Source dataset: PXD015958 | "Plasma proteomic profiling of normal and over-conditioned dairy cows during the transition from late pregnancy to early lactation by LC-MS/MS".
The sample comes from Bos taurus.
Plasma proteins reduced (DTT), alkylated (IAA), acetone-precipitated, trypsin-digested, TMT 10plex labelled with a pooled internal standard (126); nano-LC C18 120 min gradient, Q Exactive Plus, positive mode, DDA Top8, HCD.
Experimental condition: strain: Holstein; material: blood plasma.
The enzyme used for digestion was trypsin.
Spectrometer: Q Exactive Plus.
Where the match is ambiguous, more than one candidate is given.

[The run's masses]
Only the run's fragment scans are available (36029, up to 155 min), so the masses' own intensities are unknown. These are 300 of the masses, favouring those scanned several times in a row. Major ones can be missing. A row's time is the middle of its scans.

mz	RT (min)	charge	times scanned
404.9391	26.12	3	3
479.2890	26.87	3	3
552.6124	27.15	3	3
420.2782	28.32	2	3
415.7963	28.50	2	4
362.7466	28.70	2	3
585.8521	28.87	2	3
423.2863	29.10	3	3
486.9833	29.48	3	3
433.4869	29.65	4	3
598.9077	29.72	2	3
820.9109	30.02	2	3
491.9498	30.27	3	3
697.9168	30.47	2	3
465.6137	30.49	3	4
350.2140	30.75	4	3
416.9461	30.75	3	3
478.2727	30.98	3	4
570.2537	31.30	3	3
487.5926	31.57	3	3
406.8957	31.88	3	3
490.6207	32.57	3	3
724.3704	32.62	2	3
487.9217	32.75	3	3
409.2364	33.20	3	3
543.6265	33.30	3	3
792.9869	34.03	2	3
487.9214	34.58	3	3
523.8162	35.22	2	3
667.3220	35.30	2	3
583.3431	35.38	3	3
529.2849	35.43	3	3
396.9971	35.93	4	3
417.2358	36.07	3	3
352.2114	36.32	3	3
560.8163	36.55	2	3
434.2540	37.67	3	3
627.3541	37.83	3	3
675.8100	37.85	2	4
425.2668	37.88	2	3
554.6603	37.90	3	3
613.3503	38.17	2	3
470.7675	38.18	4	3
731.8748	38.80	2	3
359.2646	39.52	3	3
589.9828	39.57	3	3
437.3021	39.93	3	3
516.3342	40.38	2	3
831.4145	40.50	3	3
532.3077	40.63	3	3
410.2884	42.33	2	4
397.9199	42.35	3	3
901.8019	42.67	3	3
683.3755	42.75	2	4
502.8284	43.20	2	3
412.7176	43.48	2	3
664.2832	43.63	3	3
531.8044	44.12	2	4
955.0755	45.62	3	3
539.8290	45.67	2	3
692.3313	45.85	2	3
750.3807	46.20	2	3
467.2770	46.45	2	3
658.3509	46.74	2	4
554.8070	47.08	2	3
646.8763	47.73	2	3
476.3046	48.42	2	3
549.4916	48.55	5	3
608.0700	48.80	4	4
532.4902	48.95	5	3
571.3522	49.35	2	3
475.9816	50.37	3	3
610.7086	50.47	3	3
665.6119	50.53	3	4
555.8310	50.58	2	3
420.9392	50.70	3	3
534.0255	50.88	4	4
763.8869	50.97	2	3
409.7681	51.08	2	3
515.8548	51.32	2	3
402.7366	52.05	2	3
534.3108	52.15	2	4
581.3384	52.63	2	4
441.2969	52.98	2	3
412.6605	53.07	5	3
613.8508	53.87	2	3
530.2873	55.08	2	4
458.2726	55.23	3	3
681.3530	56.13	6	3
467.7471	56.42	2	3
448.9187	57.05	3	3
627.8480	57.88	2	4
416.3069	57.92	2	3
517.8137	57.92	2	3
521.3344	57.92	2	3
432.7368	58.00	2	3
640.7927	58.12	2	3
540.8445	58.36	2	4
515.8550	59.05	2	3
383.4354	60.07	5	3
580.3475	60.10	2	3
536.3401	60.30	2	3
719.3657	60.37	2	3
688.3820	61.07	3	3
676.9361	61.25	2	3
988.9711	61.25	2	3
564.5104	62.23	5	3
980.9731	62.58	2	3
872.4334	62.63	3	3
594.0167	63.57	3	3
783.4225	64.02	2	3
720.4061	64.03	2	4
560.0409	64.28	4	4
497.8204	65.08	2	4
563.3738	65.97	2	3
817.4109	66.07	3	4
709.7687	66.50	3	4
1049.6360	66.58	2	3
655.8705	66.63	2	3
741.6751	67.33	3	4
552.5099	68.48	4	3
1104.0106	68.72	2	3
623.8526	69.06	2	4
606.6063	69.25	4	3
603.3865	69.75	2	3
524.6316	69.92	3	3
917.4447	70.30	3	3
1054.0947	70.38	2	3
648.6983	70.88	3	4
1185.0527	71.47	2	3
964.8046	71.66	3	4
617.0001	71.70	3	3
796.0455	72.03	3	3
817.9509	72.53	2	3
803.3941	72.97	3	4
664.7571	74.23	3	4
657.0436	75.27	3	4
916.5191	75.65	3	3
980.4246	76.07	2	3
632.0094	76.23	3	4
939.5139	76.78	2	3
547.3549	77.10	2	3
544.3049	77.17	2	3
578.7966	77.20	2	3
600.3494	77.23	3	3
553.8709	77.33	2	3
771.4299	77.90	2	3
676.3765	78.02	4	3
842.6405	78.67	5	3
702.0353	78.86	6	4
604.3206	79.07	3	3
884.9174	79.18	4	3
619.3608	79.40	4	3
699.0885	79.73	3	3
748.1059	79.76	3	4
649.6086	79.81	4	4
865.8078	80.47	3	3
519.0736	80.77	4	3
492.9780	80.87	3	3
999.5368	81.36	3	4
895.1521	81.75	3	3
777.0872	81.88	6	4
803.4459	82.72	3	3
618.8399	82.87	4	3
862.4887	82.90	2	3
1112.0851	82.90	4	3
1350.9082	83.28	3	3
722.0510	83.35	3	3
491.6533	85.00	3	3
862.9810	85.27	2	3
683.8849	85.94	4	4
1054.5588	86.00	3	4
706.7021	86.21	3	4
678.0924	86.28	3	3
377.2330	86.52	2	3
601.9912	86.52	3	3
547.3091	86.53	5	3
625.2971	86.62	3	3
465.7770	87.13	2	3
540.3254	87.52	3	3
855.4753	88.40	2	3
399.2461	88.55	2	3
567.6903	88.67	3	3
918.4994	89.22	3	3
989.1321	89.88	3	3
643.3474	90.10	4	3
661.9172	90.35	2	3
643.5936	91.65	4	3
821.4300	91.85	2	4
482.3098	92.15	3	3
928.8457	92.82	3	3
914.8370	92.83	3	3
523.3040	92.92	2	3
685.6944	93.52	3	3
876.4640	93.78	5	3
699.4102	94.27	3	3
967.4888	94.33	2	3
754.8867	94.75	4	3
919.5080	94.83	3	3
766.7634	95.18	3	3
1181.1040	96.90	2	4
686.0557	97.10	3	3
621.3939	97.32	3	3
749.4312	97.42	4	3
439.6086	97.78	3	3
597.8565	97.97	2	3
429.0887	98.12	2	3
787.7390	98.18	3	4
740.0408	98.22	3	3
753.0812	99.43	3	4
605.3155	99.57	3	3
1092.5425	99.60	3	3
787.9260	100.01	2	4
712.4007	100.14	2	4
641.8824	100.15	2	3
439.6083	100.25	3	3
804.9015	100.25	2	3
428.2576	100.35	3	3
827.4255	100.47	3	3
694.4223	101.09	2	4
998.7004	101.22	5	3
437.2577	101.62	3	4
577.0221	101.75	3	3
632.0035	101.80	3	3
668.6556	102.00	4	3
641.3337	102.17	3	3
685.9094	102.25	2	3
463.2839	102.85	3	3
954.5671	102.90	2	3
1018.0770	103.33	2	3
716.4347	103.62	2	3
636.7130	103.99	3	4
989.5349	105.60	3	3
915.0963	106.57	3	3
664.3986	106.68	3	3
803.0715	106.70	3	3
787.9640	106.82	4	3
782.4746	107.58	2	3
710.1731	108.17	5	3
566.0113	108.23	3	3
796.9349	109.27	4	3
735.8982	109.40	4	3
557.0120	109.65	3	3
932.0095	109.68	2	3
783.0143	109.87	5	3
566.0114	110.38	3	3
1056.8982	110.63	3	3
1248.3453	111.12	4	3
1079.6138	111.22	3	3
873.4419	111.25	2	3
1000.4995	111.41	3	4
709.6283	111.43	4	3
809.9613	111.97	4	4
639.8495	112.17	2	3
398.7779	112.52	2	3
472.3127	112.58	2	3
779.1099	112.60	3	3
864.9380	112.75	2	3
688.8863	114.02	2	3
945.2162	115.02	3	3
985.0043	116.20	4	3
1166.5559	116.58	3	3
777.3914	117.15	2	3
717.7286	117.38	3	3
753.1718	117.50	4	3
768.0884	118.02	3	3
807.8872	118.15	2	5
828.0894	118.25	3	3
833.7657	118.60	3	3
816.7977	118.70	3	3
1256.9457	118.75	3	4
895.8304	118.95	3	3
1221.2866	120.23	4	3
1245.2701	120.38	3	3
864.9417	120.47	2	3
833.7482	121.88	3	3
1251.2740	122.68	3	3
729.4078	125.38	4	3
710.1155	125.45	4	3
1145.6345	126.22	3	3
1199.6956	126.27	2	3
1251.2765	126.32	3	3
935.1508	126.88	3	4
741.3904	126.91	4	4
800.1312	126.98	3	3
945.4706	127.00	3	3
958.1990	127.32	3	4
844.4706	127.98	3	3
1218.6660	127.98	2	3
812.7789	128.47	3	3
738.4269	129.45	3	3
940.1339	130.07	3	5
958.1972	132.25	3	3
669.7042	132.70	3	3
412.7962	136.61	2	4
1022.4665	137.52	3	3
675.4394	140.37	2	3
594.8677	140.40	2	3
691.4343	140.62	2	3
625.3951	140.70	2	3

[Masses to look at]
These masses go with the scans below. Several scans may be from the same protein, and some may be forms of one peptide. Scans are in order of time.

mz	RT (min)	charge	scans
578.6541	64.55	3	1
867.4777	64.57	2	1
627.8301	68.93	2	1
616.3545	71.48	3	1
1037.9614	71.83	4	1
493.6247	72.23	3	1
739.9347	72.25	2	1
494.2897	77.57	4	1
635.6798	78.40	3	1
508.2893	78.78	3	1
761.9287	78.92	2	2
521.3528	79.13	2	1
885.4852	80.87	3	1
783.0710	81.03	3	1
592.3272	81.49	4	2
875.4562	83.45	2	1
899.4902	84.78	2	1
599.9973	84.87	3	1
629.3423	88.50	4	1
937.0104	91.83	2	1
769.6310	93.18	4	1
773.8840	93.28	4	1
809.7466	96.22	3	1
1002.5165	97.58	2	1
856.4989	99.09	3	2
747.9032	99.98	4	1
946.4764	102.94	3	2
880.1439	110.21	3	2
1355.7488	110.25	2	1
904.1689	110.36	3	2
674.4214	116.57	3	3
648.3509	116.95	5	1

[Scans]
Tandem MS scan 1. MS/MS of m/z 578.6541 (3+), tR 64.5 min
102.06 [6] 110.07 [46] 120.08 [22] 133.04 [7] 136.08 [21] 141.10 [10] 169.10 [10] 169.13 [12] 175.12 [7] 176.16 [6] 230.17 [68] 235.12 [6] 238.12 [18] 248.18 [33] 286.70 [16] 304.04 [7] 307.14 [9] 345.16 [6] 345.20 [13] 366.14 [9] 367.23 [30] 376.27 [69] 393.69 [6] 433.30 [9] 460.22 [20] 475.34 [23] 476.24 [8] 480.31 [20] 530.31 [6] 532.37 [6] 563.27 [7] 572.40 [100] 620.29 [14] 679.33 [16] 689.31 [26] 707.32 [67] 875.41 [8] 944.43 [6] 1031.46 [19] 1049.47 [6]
Fragment matches: internal-PA-CO 141.10, internal-PA 169.10, tag ion 230.17, y3++ 286.70, b1 345.20, y1 376.27, y2 475.34, b2 476.24, b3 563.27, y3 572.40, b4 620.29, a5 679.33, b5-H2O 689.31, b5 707.32, b7 875.41, b8-H2O 944.43, b9-H2O 1031.46, b9 1049.47
Top hit: [TMT6plex]-DMSGSPASSIPVK[TMT6plex] - 0.99
From: Complement C4 (C4, P01030)

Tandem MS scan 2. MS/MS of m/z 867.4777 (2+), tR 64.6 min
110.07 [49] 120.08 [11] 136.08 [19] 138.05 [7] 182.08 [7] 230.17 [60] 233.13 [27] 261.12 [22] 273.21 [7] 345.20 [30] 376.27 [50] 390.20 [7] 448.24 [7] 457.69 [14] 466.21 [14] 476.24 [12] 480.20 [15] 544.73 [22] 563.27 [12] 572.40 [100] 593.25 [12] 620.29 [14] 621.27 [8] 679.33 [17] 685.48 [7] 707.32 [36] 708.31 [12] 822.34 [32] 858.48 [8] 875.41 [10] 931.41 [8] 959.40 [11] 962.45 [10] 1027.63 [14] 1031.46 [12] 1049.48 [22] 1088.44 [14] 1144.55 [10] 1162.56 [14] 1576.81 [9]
The same neutral mass as scan 1, at another charge and at about the same time. Shared peaks include that scan's b2, b3, b4, b5, b7, b9, y1 and y3.
Fragment matches: tag ion 230.17, b1 345.20, y1 376.27, a2 448.24, b2 476.24, b3 563.27, y3 572.40, b4 620.29, a5 679.33, y4 685.48, b5 707.32, p-H2O++ 858.48, b7 875.41, b8 962.45, y8 1027.63, b9-H2O 1031.46, b9 1049.48, b10-H2O 1144.55, b10 1162.56
Top hit: [TMT6plex]-DMSGSPASSIPVK[TMT6plex] - 0.99
From: Complement C4 (C4, P01030)

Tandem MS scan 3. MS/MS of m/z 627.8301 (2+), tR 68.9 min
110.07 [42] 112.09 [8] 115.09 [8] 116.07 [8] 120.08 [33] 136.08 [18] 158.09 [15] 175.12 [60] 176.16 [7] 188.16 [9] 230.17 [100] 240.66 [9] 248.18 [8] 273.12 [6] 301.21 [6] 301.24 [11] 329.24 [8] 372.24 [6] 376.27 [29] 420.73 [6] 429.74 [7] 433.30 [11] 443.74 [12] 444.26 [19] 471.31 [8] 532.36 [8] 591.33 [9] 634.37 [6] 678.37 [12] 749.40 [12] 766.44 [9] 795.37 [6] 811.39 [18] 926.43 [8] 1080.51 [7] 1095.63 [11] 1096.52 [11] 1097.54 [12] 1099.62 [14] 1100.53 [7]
Fragment matches: imm R-NH3 112.09, imm F 120.08, y1-NH3 158.09, y1 175.12, tag ion 230.17, y2-NH3 273.12, a1 301.24, b1 329.24, b2 444.26, b3 591.33, b4 678.37, y7 811.39, y8 926.43
Top hit: [TMT6plex]-VDFSLSSDR - 0.99
From: Complement C4 (C4, P01030)

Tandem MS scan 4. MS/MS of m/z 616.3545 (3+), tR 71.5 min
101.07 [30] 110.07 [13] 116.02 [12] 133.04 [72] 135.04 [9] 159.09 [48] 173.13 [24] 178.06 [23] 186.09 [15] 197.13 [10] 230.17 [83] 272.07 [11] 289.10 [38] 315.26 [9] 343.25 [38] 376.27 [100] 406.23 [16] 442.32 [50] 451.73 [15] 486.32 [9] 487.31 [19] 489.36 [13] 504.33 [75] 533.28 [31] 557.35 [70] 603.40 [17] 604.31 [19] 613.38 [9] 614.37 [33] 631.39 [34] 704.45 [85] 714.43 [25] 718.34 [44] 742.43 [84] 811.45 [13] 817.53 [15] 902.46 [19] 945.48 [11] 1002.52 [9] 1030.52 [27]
Fragment matches: imm Q 101.07, imm C(cam) 133.04, internal-GQ 186.09, tag ion 230.17, internal-QC[Carbamidomethyl] 289.10, a1 315.26, b1 343.25, y1 376.27, b2 442.32, y2-H2O 486.32, y2-NH3 487.31, y2 504.33, b3 557.35, b4 614.37, y4 704.45, a5 714.43, b5 742.43, y5 817.53, b6 902.46, a7 1002.52, b7 1030.52
Top hit: [TMT6plex]-LVDGQC[Carbamidomethyl]QISLQK[TMT6plex] - 0.99
From: Complement C4 (C4, P01030)

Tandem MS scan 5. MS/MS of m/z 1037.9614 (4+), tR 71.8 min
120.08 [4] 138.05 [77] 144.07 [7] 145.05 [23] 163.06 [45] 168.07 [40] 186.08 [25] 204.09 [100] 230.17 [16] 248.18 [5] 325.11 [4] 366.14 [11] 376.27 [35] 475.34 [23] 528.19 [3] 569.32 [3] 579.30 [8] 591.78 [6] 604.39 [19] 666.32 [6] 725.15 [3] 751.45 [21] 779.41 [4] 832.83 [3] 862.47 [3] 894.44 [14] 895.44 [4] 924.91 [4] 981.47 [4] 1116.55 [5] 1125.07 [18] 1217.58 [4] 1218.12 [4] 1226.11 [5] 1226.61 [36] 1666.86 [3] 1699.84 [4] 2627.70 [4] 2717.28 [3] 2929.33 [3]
Fragment matches: imm F 120.08, ox HexNAc fragment 138.05, ox HexNAc fragment 144.07, ox HexNAc-2H2O 168.07, ox HexNAc-H2O 186.08, ox HexNAc 204.09, tag ion 230.17, ox HexHexNAc 366.14, y1 376.27, y2 475.34, ox Hex2HexNAc 528.19, b3 579.30, y3 604.39, b4 666.32, y4 751.45, b5 779.41, b6 894.44, b7 981.47, Y0++ 1125.07, Y1++ 1226.61
Top hit: [TMT6plex]-FSDSLDSNSSTQFEVK[TMT6plex] carrying about 1899 Da of N-glycan of unsettled composition, taking the precursor as the M+1 isotope peak - 0.90
From: Complement C4 (C4, P01030)

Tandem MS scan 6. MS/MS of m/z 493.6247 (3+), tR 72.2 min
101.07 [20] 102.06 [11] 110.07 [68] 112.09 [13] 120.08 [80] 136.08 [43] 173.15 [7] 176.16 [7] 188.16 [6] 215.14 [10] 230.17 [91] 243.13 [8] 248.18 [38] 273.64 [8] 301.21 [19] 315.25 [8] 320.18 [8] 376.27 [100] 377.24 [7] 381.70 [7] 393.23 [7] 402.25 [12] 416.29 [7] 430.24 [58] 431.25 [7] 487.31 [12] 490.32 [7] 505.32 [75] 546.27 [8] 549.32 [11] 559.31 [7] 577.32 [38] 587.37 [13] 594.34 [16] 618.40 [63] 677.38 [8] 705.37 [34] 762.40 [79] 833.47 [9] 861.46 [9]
Fragment matches: imm Q 101.07, imm E 102.06, imm F 120.08, internal-LE-CO 215.14, tag ion 230.17, internal-LE 243.13, b1 301.21, y1 376.27, a2 402.25, y2-H2O 487.31, y2 505.32, a3 549.32, b3-H2O 559.31, b3 577.32, y3 618.40, a4 677.38, b4 705.37, b5 762.40, a6 833.47, b6 861.46
Top hit: [TMT6plex]-AEFQGVLEK[TMT6plex] - 0.99
From: Complement C4 (C4, P01030)

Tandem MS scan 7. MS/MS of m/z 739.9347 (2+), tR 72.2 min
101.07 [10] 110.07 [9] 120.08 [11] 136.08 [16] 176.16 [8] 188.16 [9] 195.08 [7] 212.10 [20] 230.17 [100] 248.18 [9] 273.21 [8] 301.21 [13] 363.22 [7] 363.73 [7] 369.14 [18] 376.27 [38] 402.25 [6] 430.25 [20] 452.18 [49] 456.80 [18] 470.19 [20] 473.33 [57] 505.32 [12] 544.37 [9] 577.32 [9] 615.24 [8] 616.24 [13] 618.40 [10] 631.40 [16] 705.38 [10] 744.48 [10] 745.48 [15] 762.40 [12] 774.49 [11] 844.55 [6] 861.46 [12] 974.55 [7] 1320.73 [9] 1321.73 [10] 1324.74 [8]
Same neutral mass as scan 6, at another charge and at about the same time. The peaks in common include scan 6's b1, b3, b4, b5, b6, y1, y2 and y3.
Fragment matches: imm Q 101.07, imm F 120.08, tag ion 230.17, a1 273.21, b1 301.21, y1 376.27, a2 402.25, b2 430.25, y2 505.32, b3 577.32, y3 618.40, b4 705.38, b5 762.40, y5 774.49, b6 861.46, b7 974.55
Top hit: [TMT6plex]-AEFQGVLEK[TMT6plex] - 0.99
From: Complement C4 (C4, P01030)

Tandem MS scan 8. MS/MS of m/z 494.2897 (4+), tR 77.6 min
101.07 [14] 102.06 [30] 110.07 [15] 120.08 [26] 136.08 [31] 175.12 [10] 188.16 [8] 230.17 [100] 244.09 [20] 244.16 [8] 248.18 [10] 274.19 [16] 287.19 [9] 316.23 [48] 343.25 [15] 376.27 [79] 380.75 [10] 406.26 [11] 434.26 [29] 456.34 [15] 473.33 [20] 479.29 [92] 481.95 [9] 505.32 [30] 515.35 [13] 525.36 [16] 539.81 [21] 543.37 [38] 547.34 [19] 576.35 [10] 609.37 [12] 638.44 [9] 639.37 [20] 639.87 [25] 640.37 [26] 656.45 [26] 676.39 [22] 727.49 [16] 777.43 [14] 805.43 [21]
Fragment matches: imm Q 101.07, imm E 102.06, tag ion 230.17, y2-H2O++ 244.16, b1 343.25, y1 376.27, b2 456.34, y2 505.32, b3-H2O 525.36, b3 543.37, y3 576.35, b4-H2O 638.44, b4 656.45, b5 727.49, y6 777.43
Top hit: [TMT6plex]-ILSLAQDQVGGSAEK[TMT6plex] - 0.99
From: Complement C4 (C4, P01030)

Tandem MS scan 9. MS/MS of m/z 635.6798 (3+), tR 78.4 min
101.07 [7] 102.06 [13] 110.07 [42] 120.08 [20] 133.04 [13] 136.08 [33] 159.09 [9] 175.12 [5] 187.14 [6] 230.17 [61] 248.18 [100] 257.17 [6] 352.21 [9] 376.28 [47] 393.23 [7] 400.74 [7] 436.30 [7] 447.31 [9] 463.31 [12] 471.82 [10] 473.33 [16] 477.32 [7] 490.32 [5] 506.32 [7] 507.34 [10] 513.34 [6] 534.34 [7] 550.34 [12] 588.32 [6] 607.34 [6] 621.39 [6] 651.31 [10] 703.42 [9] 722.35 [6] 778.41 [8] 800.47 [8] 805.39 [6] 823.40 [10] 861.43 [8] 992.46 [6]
Fragment matches: imm Q 101.07, imm E 102.06, imm W 159.09, tag ion 230.17, y4++ 352.21, y1 376.28, y5++ 400.74, y2 477.32, b3 588.32, y4 703.42, y5 800.47, b5 861.43, b6 992.46
Top hit: [TMT6plex]-TEQWSMLPPETK[TMT6plex] - 0.99
From: Complement C4 (C4, P01030)

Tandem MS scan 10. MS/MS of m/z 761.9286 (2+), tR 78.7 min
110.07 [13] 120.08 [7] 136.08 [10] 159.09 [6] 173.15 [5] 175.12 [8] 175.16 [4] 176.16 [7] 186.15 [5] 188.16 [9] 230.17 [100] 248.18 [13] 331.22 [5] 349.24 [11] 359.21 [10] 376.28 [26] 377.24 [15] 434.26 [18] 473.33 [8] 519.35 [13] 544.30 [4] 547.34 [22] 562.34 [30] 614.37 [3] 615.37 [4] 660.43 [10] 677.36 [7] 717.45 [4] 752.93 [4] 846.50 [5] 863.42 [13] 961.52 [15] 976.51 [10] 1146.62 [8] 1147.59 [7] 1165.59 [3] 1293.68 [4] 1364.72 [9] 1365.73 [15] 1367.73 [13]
Fragment matches: imm F 120.08, tag ion 230.17, a1 349.24, y1 376.28, b1 377.24, b2 434.26, a3 519.35, b3 547.34, y3 562.34, b4 660.43, y4 677.36, b5 717.45, p-H2O++ 752.93, b6 846.50, y6 863.42, b7 961.52, y7 976.51, y9 1146.62, b9 1147.59
Top hit: [TMT6plex]-FGLLGEDGEK[TMT6plex] - 0.99
From: Complement C4 (C4, P01030)

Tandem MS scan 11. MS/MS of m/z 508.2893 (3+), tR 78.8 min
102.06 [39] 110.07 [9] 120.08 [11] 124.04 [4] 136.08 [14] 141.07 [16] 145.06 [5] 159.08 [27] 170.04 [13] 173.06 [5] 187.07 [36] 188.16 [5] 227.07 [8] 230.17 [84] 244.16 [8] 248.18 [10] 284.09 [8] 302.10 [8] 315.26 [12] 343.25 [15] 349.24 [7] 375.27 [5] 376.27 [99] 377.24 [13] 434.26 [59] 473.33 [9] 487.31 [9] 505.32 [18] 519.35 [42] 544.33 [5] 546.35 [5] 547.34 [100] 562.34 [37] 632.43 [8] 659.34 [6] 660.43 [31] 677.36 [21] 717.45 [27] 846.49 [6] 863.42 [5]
Same neutral mass as scan 10, at another charge and at about the same time. Recurring here: that scan's b3, b4, b5, b6, y1, y3, y4 and y6.
Fragment matches: imm E 102.06, imm F 120.08, internal-DG-CO 145.06, internal-GE-CO 159.08, internal-DG 173.06, internal-GE 187.07, tag ion 230.17, y2-H2O++ 244.16, internal-GED-H2O 284.09, internal-GED 302.10, a1 349.24, y1 376.27, b1 377.24, b2 434.26, y2-H2O 487.31, y2 505.32, a3 519.35, y3-H2O 544.33, b3 547.34, y3 562.34, a4 632.43, b4 660.43, y4 677.36, b5 717.45, b6 846.49, y6 863.42
Top hit: [TMT6plex]-FGLLGEDGEK[TMT6plex] - 0.99
From: Complement C4 (C4, P01030)

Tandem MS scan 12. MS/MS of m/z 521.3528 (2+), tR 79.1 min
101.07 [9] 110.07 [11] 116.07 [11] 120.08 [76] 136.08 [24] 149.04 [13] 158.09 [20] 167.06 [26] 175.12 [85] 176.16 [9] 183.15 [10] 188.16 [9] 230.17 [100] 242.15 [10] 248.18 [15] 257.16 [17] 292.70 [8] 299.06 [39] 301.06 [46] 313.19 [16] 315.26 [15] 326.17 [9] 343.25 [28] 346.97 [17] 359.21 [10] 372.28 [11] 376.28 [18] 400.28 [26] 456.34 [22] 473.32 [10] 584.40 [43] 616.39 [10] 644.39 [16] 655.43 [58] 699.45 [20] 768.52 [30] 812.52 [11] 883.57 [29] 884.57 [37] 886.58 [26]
Fragment matches: imm Q 101.07, y1-NH3 158.09, y1 175.12, tag ion 230.17, y2-NH3 257.16, internal-LQA 313.19, a1 315.26, b1 343.25, b2 456.34, b3 584.40, b4 655.43, y6 699.45, b5 768.52
Top hit: [TMT6plex]-LLQALVR - 0.99
From: Complement C4 (C4, P01030)

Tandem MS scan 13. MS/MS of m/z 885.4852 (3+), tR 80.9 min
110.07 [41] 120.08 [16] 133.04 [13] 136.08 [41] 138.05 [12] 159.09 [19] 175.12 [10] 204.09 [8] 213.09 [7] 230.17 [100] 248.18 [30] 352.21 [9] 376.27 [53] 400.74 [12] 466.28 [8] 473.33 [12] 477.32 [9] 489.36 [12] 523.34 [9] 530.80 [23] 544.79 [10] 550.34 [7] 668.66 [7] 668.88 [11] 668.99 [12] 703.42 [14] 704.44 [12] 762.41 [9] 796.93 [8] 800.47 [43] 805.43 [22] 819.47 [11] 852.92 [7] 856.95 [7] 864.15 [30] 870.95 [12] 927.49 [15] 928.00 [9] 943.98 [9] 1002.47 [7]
Fragment matches: imm Y 136.08, imm W 159.09, tag ion 230.17, y4++ 352.21, y1 376.27, y5++ 400.74, y2 477.32, b7++ 668.88, y4 703.42, b9-NH3++ 796.93, y5 800.47, b9++ 805.43, b10++ 870.95, b11++ 927.49
Top hit: [TMT6plex]-YLDK[TMT6plex]TEQWSMLPPETK[TMT6plex] picked at isotope +1 - 0.65
From: Complement C4 (C4, P01030), if the peptide is right

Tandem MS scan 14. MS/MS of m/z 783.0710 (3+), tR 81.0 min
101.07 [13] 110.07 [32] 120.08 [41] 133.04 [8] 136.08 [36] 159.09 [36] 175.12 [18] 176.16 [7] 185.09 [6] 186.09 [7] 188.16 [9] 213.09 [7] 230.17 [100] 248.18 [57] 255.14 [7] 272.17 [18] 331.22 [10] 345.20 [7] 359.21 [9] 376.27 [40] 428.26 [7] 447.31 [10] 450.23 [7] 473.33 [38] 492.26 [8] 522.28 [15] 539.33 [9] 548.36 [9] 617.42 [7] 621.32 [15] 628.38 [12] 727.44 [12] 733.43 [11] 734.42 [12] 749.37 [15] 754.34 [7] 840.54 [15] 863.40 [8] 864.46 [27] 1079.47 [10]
Fragment matches: imm Q 101.07, imm F 120.08, y1 175.12, tag ion 230.17, y2-NH3 255.14, y2 272.17, b1 345.20, y4 428.26, b2 492.26, y6 628.38, y7 727.44, b4 749.37, y8 840.54, b5 863.40, b7 1079.47
Top hit: [TMT6plex]-DFEQNTDGSGQVIVSIGVPR - 0.99
From: Complement C4 (C4, P01030)

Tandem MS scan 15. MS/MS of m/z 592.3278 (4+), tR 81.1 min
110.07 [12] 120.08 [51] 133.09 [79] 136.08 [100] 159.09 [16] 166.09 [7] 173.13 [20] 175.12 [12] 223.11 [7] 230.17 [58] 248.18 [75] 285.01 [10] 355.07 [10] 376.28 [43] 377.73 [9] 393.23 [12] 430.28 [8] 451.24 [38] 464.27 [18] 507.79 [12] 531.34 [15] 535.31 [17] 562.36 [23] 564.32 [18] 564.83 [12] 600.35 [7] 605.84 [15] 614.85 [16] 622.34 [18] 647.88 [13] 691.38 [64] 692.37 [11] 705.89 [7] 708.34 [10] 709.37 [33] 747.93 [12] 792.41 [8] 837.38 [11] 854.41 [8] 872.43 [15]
Fragment matches: imm F 120.08, y1 175.12, tag ion 230.17, b6++ 451.24, b7++ 507.79, b8++ 564.32, b9-H2O++ 605.84, b9++ 614.85, b11-H2O++ 705.89, y6 708.34, y7 837.38
Top hit: [TMT6plex]-MRPATDILTVTVENSQGFR picked at isotope +2 - 0.75
From: Complement C4 (C4, P01030), if the peptide is right

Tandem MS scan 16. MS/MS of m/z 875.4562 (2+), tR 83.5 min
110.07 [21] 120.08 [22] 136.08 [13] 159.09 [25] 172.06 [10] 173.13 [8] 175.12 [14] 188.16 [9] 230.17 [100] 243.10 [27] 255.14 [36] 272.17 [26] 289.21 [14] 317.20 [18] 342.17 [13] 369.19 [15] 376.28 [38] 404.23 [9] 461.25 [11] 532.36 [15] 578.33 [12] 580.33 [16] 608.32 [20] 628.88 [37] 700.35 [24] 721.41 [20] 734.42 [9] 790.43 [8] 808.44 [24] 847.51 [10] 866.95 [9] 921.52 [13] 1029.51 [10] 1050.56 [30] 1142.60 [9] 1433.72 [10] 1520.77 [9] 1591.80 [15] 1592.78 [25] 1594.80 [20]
Fragment matches: imm F 120.08, imm W 159.09, y1 175.12, tag ion 230.17, y2-NH3 255.14, y2 272.17, a1 289.21, b1 317.20, y3-NH3 369.19, b2 404.23, b3 461.25, a4 580.33, b4 608.32, y5 700.35, b5 721.41, b6-H2O 790.43, b6 808.44, p-NH3++ 866.95, b7 921.52, y8 1029.51, b8 1050.56, y9 1142.60, y12 1433.72
Top hit: [TMT6plex]-SSGFLSIEWQNPR - 0.99
From: Complement C4 (C4, P01030)

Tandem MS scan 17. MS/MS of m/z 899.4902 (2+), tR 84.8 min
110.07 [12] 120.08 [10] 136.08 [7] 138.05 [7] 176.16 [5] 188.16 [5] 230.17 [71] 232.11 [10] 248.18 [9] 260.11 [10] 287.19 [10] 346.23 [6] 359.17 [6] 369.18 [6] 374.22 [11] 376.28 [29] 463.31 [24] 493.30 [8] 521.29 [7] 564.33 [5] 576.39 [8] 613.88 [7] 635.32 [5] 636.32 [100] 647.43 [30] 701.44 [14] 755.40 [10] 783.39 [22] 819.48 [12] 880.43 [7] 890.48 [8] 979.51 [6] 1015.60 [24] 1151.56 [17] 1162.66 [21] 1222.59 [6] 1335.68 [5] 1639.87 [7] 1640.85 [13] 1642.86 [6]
Fragment matches: imm F 120.08, tag ion 230.17, b1 287.19, a2 346.23, internal-PVGD 369.18, b2 374.22, y1 376.28, y2 463.31, a3 493.30, b3 521.29, y3 576.39, b4 636.32, y4 647.43, a5 755.40, b5 783.39, y6 819.48, b7 979.51, y8 1015.60, b9 1151.56, y9 1162.66, b10 1222.59, b11 1335.68
Top hit: [TMT6plex]-GSFDFPVGDAISK[TMT6plex] - 0.99
From: Complement C4 (C4, P01030)

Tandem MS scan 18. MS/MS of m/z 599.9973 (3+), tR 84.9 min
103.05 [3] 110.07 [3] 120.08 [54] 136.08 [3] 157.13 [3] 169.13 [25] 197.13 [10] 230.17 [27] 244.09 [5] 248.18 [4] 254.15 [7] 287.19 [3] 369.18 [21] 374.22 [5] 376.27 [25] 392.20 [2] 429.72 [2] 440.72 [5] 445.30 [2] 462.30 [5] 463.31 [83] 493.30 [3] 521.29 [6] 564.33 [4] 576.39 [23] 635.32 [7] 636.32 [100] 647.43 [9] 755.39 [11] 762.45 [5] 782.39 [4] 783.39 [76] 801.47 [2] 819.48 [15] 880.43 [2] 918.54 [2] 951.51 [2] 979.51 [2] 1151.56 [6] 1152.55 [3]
Same neutral mass as scan 17, in a different charge state and at about the same time. The peaks in common include that scan's b5, b7, b9, y1, y2, y3, y4 and y6.
Fragment matches: imm F 120.08, internal-PV-CO 169.13, internal-PV 197.13, tag ion 230.17, internal-GDA 244.09, internal-PVG 254.15, b1 287.19, internal-PVGD 369.18, b2 374.22, y1 376.27, y2-H2O 445.30, y2 463.31, a3 493.30, b3 521.29, y3 576.39, b4 636.32, y4 647.43, a5 755.39, y5 762.45, b5 783.39, y6-H2O 801.47, y6 819.48, b6 880.43, y7 918.54, a7 951.51, b7 979.51, b9 1151.56
Top hit: [TMT6plex]-GSFDFPVGDAISK[TMT6plex] - 0.99
From: Complement C4 (C4, P01030)

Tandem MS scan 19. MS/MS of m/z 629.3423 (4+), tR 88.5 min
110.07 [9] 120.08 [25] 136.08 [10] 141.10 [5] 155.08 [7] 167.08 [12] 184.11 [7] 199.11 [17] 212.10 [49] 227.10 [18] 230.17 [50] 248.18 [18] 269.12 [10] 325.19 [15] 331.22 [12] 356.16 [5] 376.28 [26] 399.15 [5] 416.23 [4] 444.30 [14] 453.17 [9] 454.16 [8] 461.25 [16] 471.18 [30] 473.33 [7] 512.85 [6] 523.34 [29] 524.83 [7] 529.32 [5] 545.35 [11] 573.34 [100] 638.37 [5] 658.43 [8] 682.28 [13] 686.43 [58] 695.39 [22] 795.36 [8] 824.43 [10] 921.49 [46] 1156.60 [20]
Fragment matches: imm F 120.08, internal-PG 155.08, internal-PN-CO 184.11, internal-PE-CO 199.11, internal-PN 212.10, internal-PE 227.10, tag ion 230.17, internal-PGN 269.12, internal-PNI 325.19, b1 331.22, internal-PGNS 356.16, y1 376.28, internal-PEGD 399.15, b2 444.30, y6++ 461.25, internal-PGNSD 471.18, y2 523.34, a3 545.35, b3 573.34, y3 638.37, a4 658.43, b4 686.43, y4 695.39, y5 824.43, y6 921.49, b9 1156.60
Top hit: [TMT6plex]-TLEIPGNSDPNIIPEGDFK[TMT6plex] - 0.99
From: Complement C4 (C4, P01030)

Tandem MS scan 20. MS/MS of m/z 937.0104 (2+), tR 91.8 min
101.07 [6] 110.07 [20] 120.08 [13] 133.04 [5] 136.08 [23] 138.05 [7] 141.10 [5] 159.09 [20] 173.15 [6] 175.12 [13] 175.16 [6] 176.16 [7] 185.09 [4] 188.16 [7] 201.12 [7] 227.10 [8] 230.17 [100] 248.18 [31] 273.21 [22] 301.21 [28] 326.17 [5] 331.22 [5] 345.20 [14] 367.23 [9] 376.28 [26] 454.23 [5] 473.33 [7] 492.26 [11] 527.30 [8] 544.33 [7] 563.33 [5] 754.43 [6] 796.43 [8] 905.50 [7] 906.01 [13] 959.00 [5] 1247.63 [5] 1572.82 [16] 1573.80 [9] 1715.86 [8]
Fragment matches: imm Q 101.07, imm W 159.09, y1 175.12, tag ion 230.17, a1 273.21, b1 301.21, internal-PEV 326.17, internal-PEVQ 454.23, b3 527.30, b5 754.43, y13 1572.82
Top hit: [TMT6plex]-APEVQLMVQSSWLR - 0.90
From: a variant or close relative of Complement C4 (C4, P01030)

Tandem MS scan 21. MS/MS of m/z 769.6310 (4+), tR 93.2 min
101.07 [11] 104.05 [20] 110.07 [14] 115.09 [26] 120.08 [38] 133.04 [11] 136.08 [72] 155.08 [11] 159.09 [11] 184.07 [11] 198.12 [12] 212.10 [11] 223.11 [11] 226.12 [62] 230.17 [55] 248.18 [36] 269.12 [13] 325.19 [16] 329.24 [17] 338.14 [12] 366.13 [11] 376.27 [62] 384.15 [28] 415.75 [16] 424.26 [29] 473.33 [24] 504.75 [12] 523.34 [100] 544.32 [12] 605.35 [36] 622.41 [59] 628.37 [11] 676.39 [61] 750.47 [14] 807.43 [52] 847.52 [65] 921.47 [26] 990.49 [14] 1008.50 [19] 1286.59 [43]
Fragment matches: imm Q 101.07, imm M 104.05, imm F 120.08, imm C(cam) 133.04, imm Y 136.08, internal-GP 155.08, internal-PQ-CO 198.12, internal-GPG 212.10, internal-PQ 226.12, tag ion 230.17, internal-GPGG 269.12, internal-PQV 325.19, b1 329.24, internal-SYD 366.13, y1 376.27, internal-PGGGD 384.15, y5-NH3++ 415.75, y5++ 424.26, y2 523.34, b3 605.35, y3 622.41, b4 676.39, y4 750.47, b5 807.43, y5 847.52, b6 921.47, b7-H2O 990.49, b7 1008.50, b9 1286.59
Top hit: [TMT6plex]-VFEAMNSYDLGC[Carbamidomethyl]GPGGGDTAPQVFK[TMT6plex] - 0.99
From: Complement C4 (C4, P01030)

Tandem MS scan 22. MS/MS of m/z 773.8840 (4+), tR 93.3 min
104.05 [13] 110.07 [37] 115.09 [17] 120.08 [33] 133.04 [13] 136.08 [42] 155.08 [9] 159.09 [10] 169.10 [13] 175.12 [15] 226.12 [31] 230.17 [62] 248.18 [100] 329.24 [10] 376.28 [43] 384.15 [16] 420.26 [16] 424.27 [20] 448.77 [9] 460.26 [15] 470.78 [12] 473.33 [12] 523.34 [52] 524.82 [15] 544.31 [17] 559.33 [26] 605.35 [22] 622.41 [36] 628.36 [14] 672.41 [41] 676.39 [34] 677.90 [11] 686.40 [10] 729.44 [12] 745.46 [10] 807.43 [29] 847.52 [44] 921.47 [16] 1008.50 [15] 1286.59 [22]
Fragment matches: imm M 104.05, imm F 120.08, imm C(cam) 133.04, imm Y 136.08, internal-AP 169.10, internal-PQ 226.12, tag ion 230.17, b1 329.24, y1 376.28, y5++ 424.27, y2 523.34, b3 605.35, y3 622.41, b4 676.39, b5 807.43, y5 847.52, b6 921.47, b7 1008.50, b9 1286.59
Top hit: [TMT6plex]-VFEAMNSYDLGC[Carbamidomethyl]GP[Oxidation]GGGDTAPQVFK[TMT6plex] picked at isotope +1 - 0.90
From: Complement C4 (C4, P01030)

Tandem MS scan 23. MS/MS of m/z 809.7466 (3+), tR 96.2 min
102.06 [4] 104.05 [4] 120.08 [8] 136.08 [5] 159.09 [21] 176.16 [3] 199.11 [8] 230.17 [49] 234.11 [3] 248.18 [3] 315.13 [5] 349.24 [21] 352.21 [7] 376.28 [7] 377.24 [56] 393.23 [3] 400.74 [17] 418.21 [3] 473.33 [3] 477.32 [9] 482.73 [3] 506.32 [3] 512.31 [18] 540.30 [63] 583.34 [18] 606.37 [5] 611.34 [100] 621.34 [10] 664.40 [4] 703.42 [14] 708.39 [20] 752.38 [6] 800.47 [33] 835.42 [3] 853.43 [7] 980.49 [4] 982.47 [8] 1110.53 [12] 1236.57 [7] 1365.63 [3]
Relative to scan 9, this peptide measures about 522.20 Da heavier. Shared peaks include that scan's y1, y2, y4, y4++, y5 and y5++. Moved by the same mass: scan 9's b3 to 1110.53 (b7 here).
Fragment matches: imm E 102.06, imm M 104.05, imm Y 136.08, imm W 159.09, tag ion 230.17, y4++ 352.21, y1 376.28, b1 393.23, y5++ 400.74, y2 477.32, b2 506.32, y3 606.37, b3 621.34, y4 703.42, b4 752.38, y5 800.47, b5-H2O 835.42, b5 853.43, b6 982.47, b7 1110.53, b9-H2O 1365.63
Top hit: [TMT6plex]-YLDMTEQWSMLPPETK[TMT6plex] - 0.99
From: a variant or close relative of Complement C4 (C4, P01030)

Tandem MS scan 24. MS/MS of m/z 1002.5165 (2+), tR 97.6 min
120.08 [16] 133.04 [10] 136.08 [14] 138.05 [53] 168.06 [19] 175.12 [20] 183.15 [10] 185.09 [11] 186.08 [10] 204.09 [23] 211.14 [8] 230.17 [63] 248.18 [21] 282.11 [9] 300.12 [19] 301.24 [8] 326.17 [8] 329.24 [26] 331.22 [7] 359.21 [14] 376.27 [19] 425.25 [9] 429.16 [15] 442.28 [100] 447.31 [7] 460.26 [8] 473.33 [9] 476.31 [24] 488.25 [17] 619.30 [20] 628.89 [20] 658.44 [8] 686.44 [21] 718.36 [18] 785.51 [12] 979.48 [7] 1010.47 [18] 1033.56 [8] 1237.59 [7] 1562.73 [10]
Fragment matches: imm Y 136.08, y1 175.12, tag ion 230.17, internal-PLD 326.17, a1 331.22, b1 359.21, y4-NH3 425.25, y4 442.28, a2 460.26, b2 488.25, b3 619.30, b4 718.36, b6 1010.47, b8 1237.59
Top hit: [TMT6plex]-EEMVYELNPLDPLGR - 0.99
From: Complement C4 (C4, P01030)

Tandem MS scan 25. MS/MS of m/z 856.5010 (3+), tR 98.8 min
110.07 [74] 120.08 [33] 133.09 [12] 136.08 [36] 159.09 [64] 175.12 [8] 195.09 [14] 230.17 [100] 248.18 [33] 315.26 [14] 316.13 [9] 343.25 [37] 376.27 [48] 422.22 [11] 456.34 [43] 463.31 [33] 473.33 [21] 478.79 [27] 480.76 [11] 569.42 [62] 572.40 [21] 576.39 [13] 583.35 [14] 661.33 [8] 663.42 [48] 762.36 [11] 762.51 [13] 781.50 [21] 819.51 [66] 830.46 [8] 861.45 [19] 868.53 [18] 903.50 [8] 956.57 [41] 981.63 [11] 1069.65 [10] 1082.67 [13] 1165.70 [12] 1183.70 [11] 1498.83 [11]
Fragment matches: imm H 110.07, imm W 159.09, internal-HG 195.09, tag ion 230.17, a1 315.26, internal-WE 316.13, b1 343.25, y1 376.27, b2 456.34, y2 463.31, y7++ 478.79, b3 569.42, y3 576.39, y4 663.42, b5 781.50, y6 819.51, b6 868.53, b14++ 903.50, y7 956.57, b7 981.63, y8 1069.65, b8 1082.67, b9-H2O 1165.70, b9 1183.70, b11 1498.83
Top hit: [TMT6plex]-LLLPDSLTTWEIHGVSLSK[TMT6plex] - 0.99
From: a variant or close relative of Complement C4 (C4, P01030)

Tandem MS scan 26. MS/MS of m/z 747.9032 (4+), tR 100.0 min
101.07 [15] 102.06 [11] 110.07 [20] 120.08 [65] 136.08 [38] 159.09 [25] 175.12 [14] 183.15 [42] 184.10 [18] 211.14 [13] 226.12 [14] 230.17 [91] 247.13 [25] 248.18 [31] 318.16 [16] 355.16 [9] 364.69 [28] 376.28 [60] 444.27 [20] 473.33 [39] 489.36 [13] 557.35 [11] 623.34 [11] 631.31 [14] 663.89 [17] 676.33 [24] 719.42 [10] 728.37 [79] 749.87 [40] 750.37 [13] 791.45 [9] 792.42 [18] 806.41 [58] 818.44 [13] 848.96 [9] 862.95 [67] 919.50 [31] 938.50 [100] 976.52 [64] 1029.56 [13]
Fragment matches: imm Q 101.07, imm E 102.06, imm F 120.08, y1 175.12, internal-PI-CO 183.15, internal-PI 211.14, internal-PQ 226.12, tag ion 230.17, internal-PQE 355.16, y6++ 364.69, b2 444.27, y5 631.31, b10++ 676.33, y6 728.37, b11++ 749.87, b5 791.45, b12++ 806.41, b13++ 862.95, b14++ 919.50, y8 938.50, b15++ 976.52
Top hit: [TMT6plex]-VDFSLSSDRDFILLNVPIPQEQAR - 0.99
From: a variant or close relative of Complement C4 (C4, P01030)

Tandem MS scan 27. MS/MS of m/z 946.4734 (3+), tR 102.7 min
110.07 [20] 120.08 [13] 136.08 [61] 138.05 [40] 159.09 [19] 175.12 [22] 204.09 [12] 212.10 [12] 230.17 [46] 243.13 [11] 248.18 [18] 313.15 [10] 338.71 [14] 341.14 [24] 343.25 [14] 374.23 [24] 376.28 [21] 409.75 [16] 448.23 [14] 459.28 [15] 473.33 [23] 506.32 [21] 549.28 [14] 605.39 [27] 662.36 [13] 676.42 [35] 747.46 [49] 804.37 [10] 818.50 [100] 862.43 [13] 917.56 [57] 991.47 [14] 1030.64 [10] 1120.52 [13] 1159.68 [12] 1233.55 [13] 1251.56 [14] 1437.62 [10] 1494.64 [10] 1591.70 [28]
Fragment matches: imm Y 136.08, imm W 159.09, y1 175.12, internal-PGG 212.10, tag ion 230.17, internal-IE 243.13, internal-PGGE 341.14, b1 343.25, y3 448.23, b2 506.32, y4 549.28, b3 605.39, y5 662.36, b4 676.42, b5 747.46, b6 818.50, y7 862.43, b7 917.56, y8 991.47, b8 1030.64, y9 1120.52, b9 1159.68, y10-H2O 1233.55, y10 1251.56, y12 1437.62, y13 1494.64, y14 1591.70
Top hit: [TMT6plex]-LYVAAAVIESPGGEMEEAELTSWR - 0.90
From: Complement C4 (C4, P01030)

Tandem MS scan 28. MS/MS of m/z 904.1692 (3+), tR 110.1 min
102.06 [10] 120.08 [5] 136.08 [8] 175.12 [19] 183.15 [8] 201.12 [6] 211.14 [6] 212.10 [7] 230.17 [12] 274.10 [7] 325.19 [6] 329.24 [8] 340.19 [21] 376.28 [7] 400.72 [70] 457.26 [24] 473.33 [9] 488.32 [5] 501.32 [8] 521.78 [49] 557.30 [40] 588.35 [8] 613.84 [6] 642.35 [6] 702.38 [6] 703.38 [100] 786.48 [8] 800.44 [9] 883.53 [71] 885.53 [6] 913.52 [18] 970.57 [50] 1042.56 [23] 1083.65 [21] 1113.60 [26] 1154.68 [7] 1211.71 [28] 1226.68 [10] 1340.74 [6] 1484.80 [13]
Fragment matches: imm E 102.06, y1 175.12, internal-PL-CO 183.15, internal-LS 201.12, internal-PL 211.14, internal-PGG 212.10, tag ion 230.17, internal-ASD 274.10, internal-PGGL 325.19, b1 329.24, internal-PLE 340.19, a3 473.33, y4 488.32, b3 501.32, b4 588.35, b5 703.38, y8 786.48, b6 800.44, y9 883.53, a7 885.53, b7 913.52, y10 970.57, b8 1042.56, y11 1083.65, b9 1113.60, y12 1154.68, y13 1211.71, b10 1226.68, y14 1340.74, y16 1484.80
Top hit: [TMT6plex]-VTASDPLEALGSEGALSPGGLASLLR - 0.99
From: Complement C4 (C4, P01030)

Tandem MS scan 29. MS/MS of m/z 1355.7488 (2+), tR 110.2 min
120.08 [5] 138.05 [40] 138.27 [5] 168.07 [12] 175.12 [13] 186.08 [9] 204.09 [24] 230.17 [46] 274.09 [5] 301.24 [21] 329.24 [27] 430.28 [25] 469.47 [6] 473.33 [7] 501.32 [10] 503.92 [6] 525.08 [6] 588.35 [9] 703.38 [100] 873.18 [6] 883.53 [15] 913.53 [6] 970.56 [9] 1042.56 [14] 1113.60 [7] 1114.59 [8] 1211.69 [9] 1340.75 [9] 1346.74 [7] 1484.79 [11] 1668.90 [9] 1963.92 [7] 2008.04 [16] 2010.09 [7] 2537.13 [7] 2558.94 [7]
Same neutral mass as scan 28, in a different charge state and at about the same time. The peaks in common include scan 28's b7, b8, b9, y1, y9, y10, y14 and y16.
Fragment matches: y1 175.12, tag ion 230.17, a1 301.24, b1 329.24, b2 430.28, a3 473.33, b3 501.32, b4 588.35, b5 703.38, y9 883.53, b7 913.53, y10 970.56, b8 1042.56, b9 1113.60, y14 1340.75, p-H2O++ 1346.74, y16 1484.79, y18 1668.90
Top hit: [TMT6plex]-VTASDPLEALGSEGALSPGGLASLLR - 0.99
From: Complement C4 (C4, P01030)

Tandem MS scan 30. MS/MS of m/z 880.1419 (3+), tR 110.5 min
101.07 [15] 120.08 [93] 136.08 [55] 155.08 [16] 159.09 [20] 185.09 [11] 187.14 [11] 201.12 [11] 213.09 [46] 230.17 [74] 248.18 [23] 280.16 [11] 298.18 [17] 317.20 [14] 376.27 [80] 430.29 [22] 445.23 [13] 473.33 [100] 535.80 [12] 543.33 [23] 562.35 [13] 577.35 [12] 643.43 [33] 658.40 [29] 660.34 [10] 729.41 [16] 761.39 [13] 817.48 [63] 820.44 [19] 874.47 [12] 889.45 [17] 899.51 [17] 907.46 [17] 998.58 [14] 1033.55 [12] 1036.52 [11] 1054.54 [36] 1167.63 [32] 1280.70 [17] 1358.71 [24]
Fragment matches: imm Q 101.07, imm F 120.08, internal-PG 155.08, imm W 159.09, internal-PD-CO 185.09, internal-IS 201.12, internal-PD 213.09, tag ion 230.17, b1 317.20, y1 376.27, b2 430.29, y2 562.35, b3 577.35, y5 817.48, b5 820.44, p-NH3+++ 874.47, b6-H2O 889.45, b6 907.46, y7 1033.55, b7-H2O 1036.52, b7 1054.54, b8 1167.63, b9 1280.70, y10 1358.71
Top hit: [TMT6plex]-SIFQDSFLIPDISEPGTWK[TMT6plex] - 0.99
From: Complement C4 (C4, P01030)

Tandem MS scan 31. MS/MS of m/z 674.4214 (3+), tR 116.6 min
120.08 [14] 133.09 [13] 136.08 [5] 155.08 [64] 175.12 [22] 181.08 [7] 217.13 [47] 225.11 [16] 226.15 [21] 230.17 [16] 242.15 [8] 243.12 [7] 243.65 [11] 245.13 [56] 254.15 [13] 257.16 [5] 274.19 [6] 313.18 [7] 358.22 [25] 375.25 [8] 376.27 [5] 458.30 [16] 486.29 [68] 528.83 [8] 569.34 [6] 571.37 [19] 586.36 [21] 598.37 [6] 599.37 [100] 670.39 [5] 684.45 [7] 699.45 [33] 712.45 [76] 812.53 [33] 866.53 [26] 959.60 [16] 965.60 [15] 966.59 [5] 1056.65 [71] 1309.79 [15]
Fragment matches: imm F 120.08, internal-PG 155.08, y1 175.12, internal-PF-CO 217.13, tag ion 230.17, internal-QL 242.15, internal-PF 245.13, internal-PGV 254.15, y2-NH3 257.16, y2 274.19, internal-LQA 313.18, b1 358.22, y4 458.30, b2 486.29, y9++ 528.83, y5-NH3 569.34, a3 571.37, y5 586.36, b3 599.37, internal-PFLLQA 670.39, a4 684.45, y6 699.45, b4 712.45, y7 812.53, b6 866.53, y8 959.60, b7 965.60, y9 1056.65, y12 1309.79
Top hit: [TMT6plex]-QQLIPGVPFLLQALVR - 0.99
From: Complement C4 (C4, P01030)

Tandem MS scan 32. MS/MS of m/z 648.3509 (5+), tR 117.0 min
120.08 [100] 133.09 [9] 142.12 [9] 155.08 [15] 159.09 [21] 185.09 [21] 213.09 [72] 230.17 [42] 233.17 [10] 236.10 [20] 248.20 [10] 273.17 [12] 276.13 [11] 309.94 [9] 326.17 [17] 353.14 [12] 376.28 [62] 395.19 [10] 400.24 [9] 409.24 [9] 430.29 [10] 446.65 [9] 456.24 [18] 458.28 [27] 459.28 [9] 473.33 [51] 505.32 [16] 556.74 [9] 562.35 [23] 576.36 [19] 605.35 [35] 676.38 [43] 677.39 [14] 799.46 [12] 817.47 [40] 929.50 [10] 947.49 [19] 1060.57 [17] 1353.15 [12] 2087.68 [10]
Fragment matches: imm F 120.08, internal-PG 155.08, imm W 159.09, internal-PS 185.09, internal-PD 213.09, tag ion 230.17, y2-NH3++ 273.17, internal-FQ 276.13, internal-IPD 326.17, y1 376.28, y5-H2O++ 400.24, y5++ 409.24, a2 430.29, b2 458.28, y2 562.35, b3 605.35, b4 676.38, y5-H2O 799.46, y5 817.47, b7-H2O 929.50, b7 947.49, b8 1060.57
Top hit: [TMT6plex]-EVFAPSSIFQDNFLIPDISAPGTWK[TMT6plex] - 0.90
From: a variant or close relative of Complement C4 (C4, P01030)

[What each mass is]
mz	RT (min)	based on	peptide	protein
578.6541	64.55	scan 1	[TMT6plex]-DMSGSPASSIPVK[TMT6plex]	C4
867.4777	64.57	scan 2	[TMT6plex]-DMSGSPASSIPVK[TMT6plex]	C4
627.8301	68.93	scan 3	[TMT6plex]-VDFSLSSDR	C4
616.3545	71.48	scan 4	[TMT6plex]-LVDGQC[Carbamidomethyl]QISLQK[TMT6plex]	C4
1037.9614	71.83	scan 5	[TMT6plex]-FSDSLDSNSSTQFEVK[TMT6plex] plus an N-glycan near 1899 Da; its composition is open, taking the precursor as the M+1 isotope peak	C4
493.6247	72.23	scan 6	[TMT6plex]-AEFQGVLEK[TMT6plex]	C4
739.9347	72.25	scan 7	[TMT6plex]-AEFQGVLEK[TMT6plex]	C4
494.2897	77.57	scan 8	[TMT6plex]-ILSLAQDQVGGSAEK[TMT6plex]	C4
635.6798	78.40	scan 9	[TMT6plex]-TEQWSMLPPETK[TMT6plex]	C4
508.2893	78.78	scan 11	[TMT6plex]-FGLLGEDGEK[TMT6plex]	C4
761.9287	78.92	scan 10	[TMT6plex]-FGLLGEDGEK[TMT6plex]	C4
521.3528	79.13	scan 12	[TMT6plex]-LLQALVR	C4
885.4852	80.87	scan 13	[TMT6plex]-YLDK[TMT6plex]TEQWSMLPPETK[TMT6plex] picked at isotope +1 (uncertain)	C4, if the peptide is right
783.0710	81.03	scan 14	[TMT6plex]-DFEQNTDGSGQVIVSIGVPR	C4
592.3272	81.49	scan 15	[TMT6plex]-MRPATDILTVTVENSQGFR picked at isotope +2 (uncertain)	C4, if the peptide is right
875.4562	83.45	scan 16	[TMT6plex]-SSGFLSIEWQNPR	C4
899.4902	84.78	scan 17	[TMT6plex]-GSFDFPVGDAISK[TMT6plex]	C4
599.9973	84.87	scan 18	[TMT6plex]-GSFDFPVGDAISK[TMT6plex]	C4
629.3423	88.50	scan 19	[TMT6plex]-TLEIPGNSDPNIIPEGDFK[TMT6plex]	C4
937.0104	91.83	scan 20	[TMT6plex]-APEVQLMVQSSWLR	a variant or close relative of C4
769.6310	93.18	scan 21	[TMT6plex]-VFEAMNSYDLGC[Carbamidomethyl]GPGGGDTAPQVFK[TMT6plex]	C4
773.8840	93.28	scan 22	[TMT6plex]-VFEAMNSYDLGC[Carbamidomethyl]GP[Oxidation]GGGDTAPQVFK[TMT6plex] picked at isotope +1	C4
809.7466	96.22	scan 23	[TMT6plex]-YLDMTEQWSMLPPETK[TMT6plex]	a variant or close relative of C4
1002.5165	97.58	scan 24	[TMT6plex]-EEMVYELNPLDPLGR	C4
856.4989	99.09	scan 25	[TMT6plex]-LLLPDSLTTWEIHGVSLSK[TMT6plex]	a variant or close relative of C4
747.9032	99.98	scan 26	[TMT6plex]-VDFSLSSDRDFILLNVPIPQEQAR	a variant or close relative of C4
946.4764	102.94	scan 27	[TMT6plex]-LYVAAAVIESPGGEMEEAELTSWR	C4
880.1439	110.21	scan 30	[TMT6plex]-SIFQDSFLIPDISEPGTWK[TMT6plex]	C4
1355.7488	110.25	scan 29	[TMT6plex]-VTASDPLEALGSEGALSPGGLASLLR	C4
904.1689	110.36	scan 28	[TMT6plex]-VTASDPLEALGSEGALSPGGLASLLR	C4
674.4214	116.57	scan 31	[TMT6plex]-QQLIPGVPFLLQALVR	C4
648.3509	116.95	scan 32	[TMT6plex]-EVFAPSSIFQDNFLIPDISAPGTWK[TMT6plex]	a variant or close relative of C4

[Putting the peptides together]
- Scans 1, 2, 3, 4, 5, 6, 7, 8, 9, 10, 11, 12, 14, 16, 17, 18, 19, 20, 21, 22, 23, 24, 25, 26, 27, 28, 29, 30, 31 and 32: 24 peptides of Complement C4 (C4, P01030) or of its close relatives. Scans 13 and 15 may belong here too.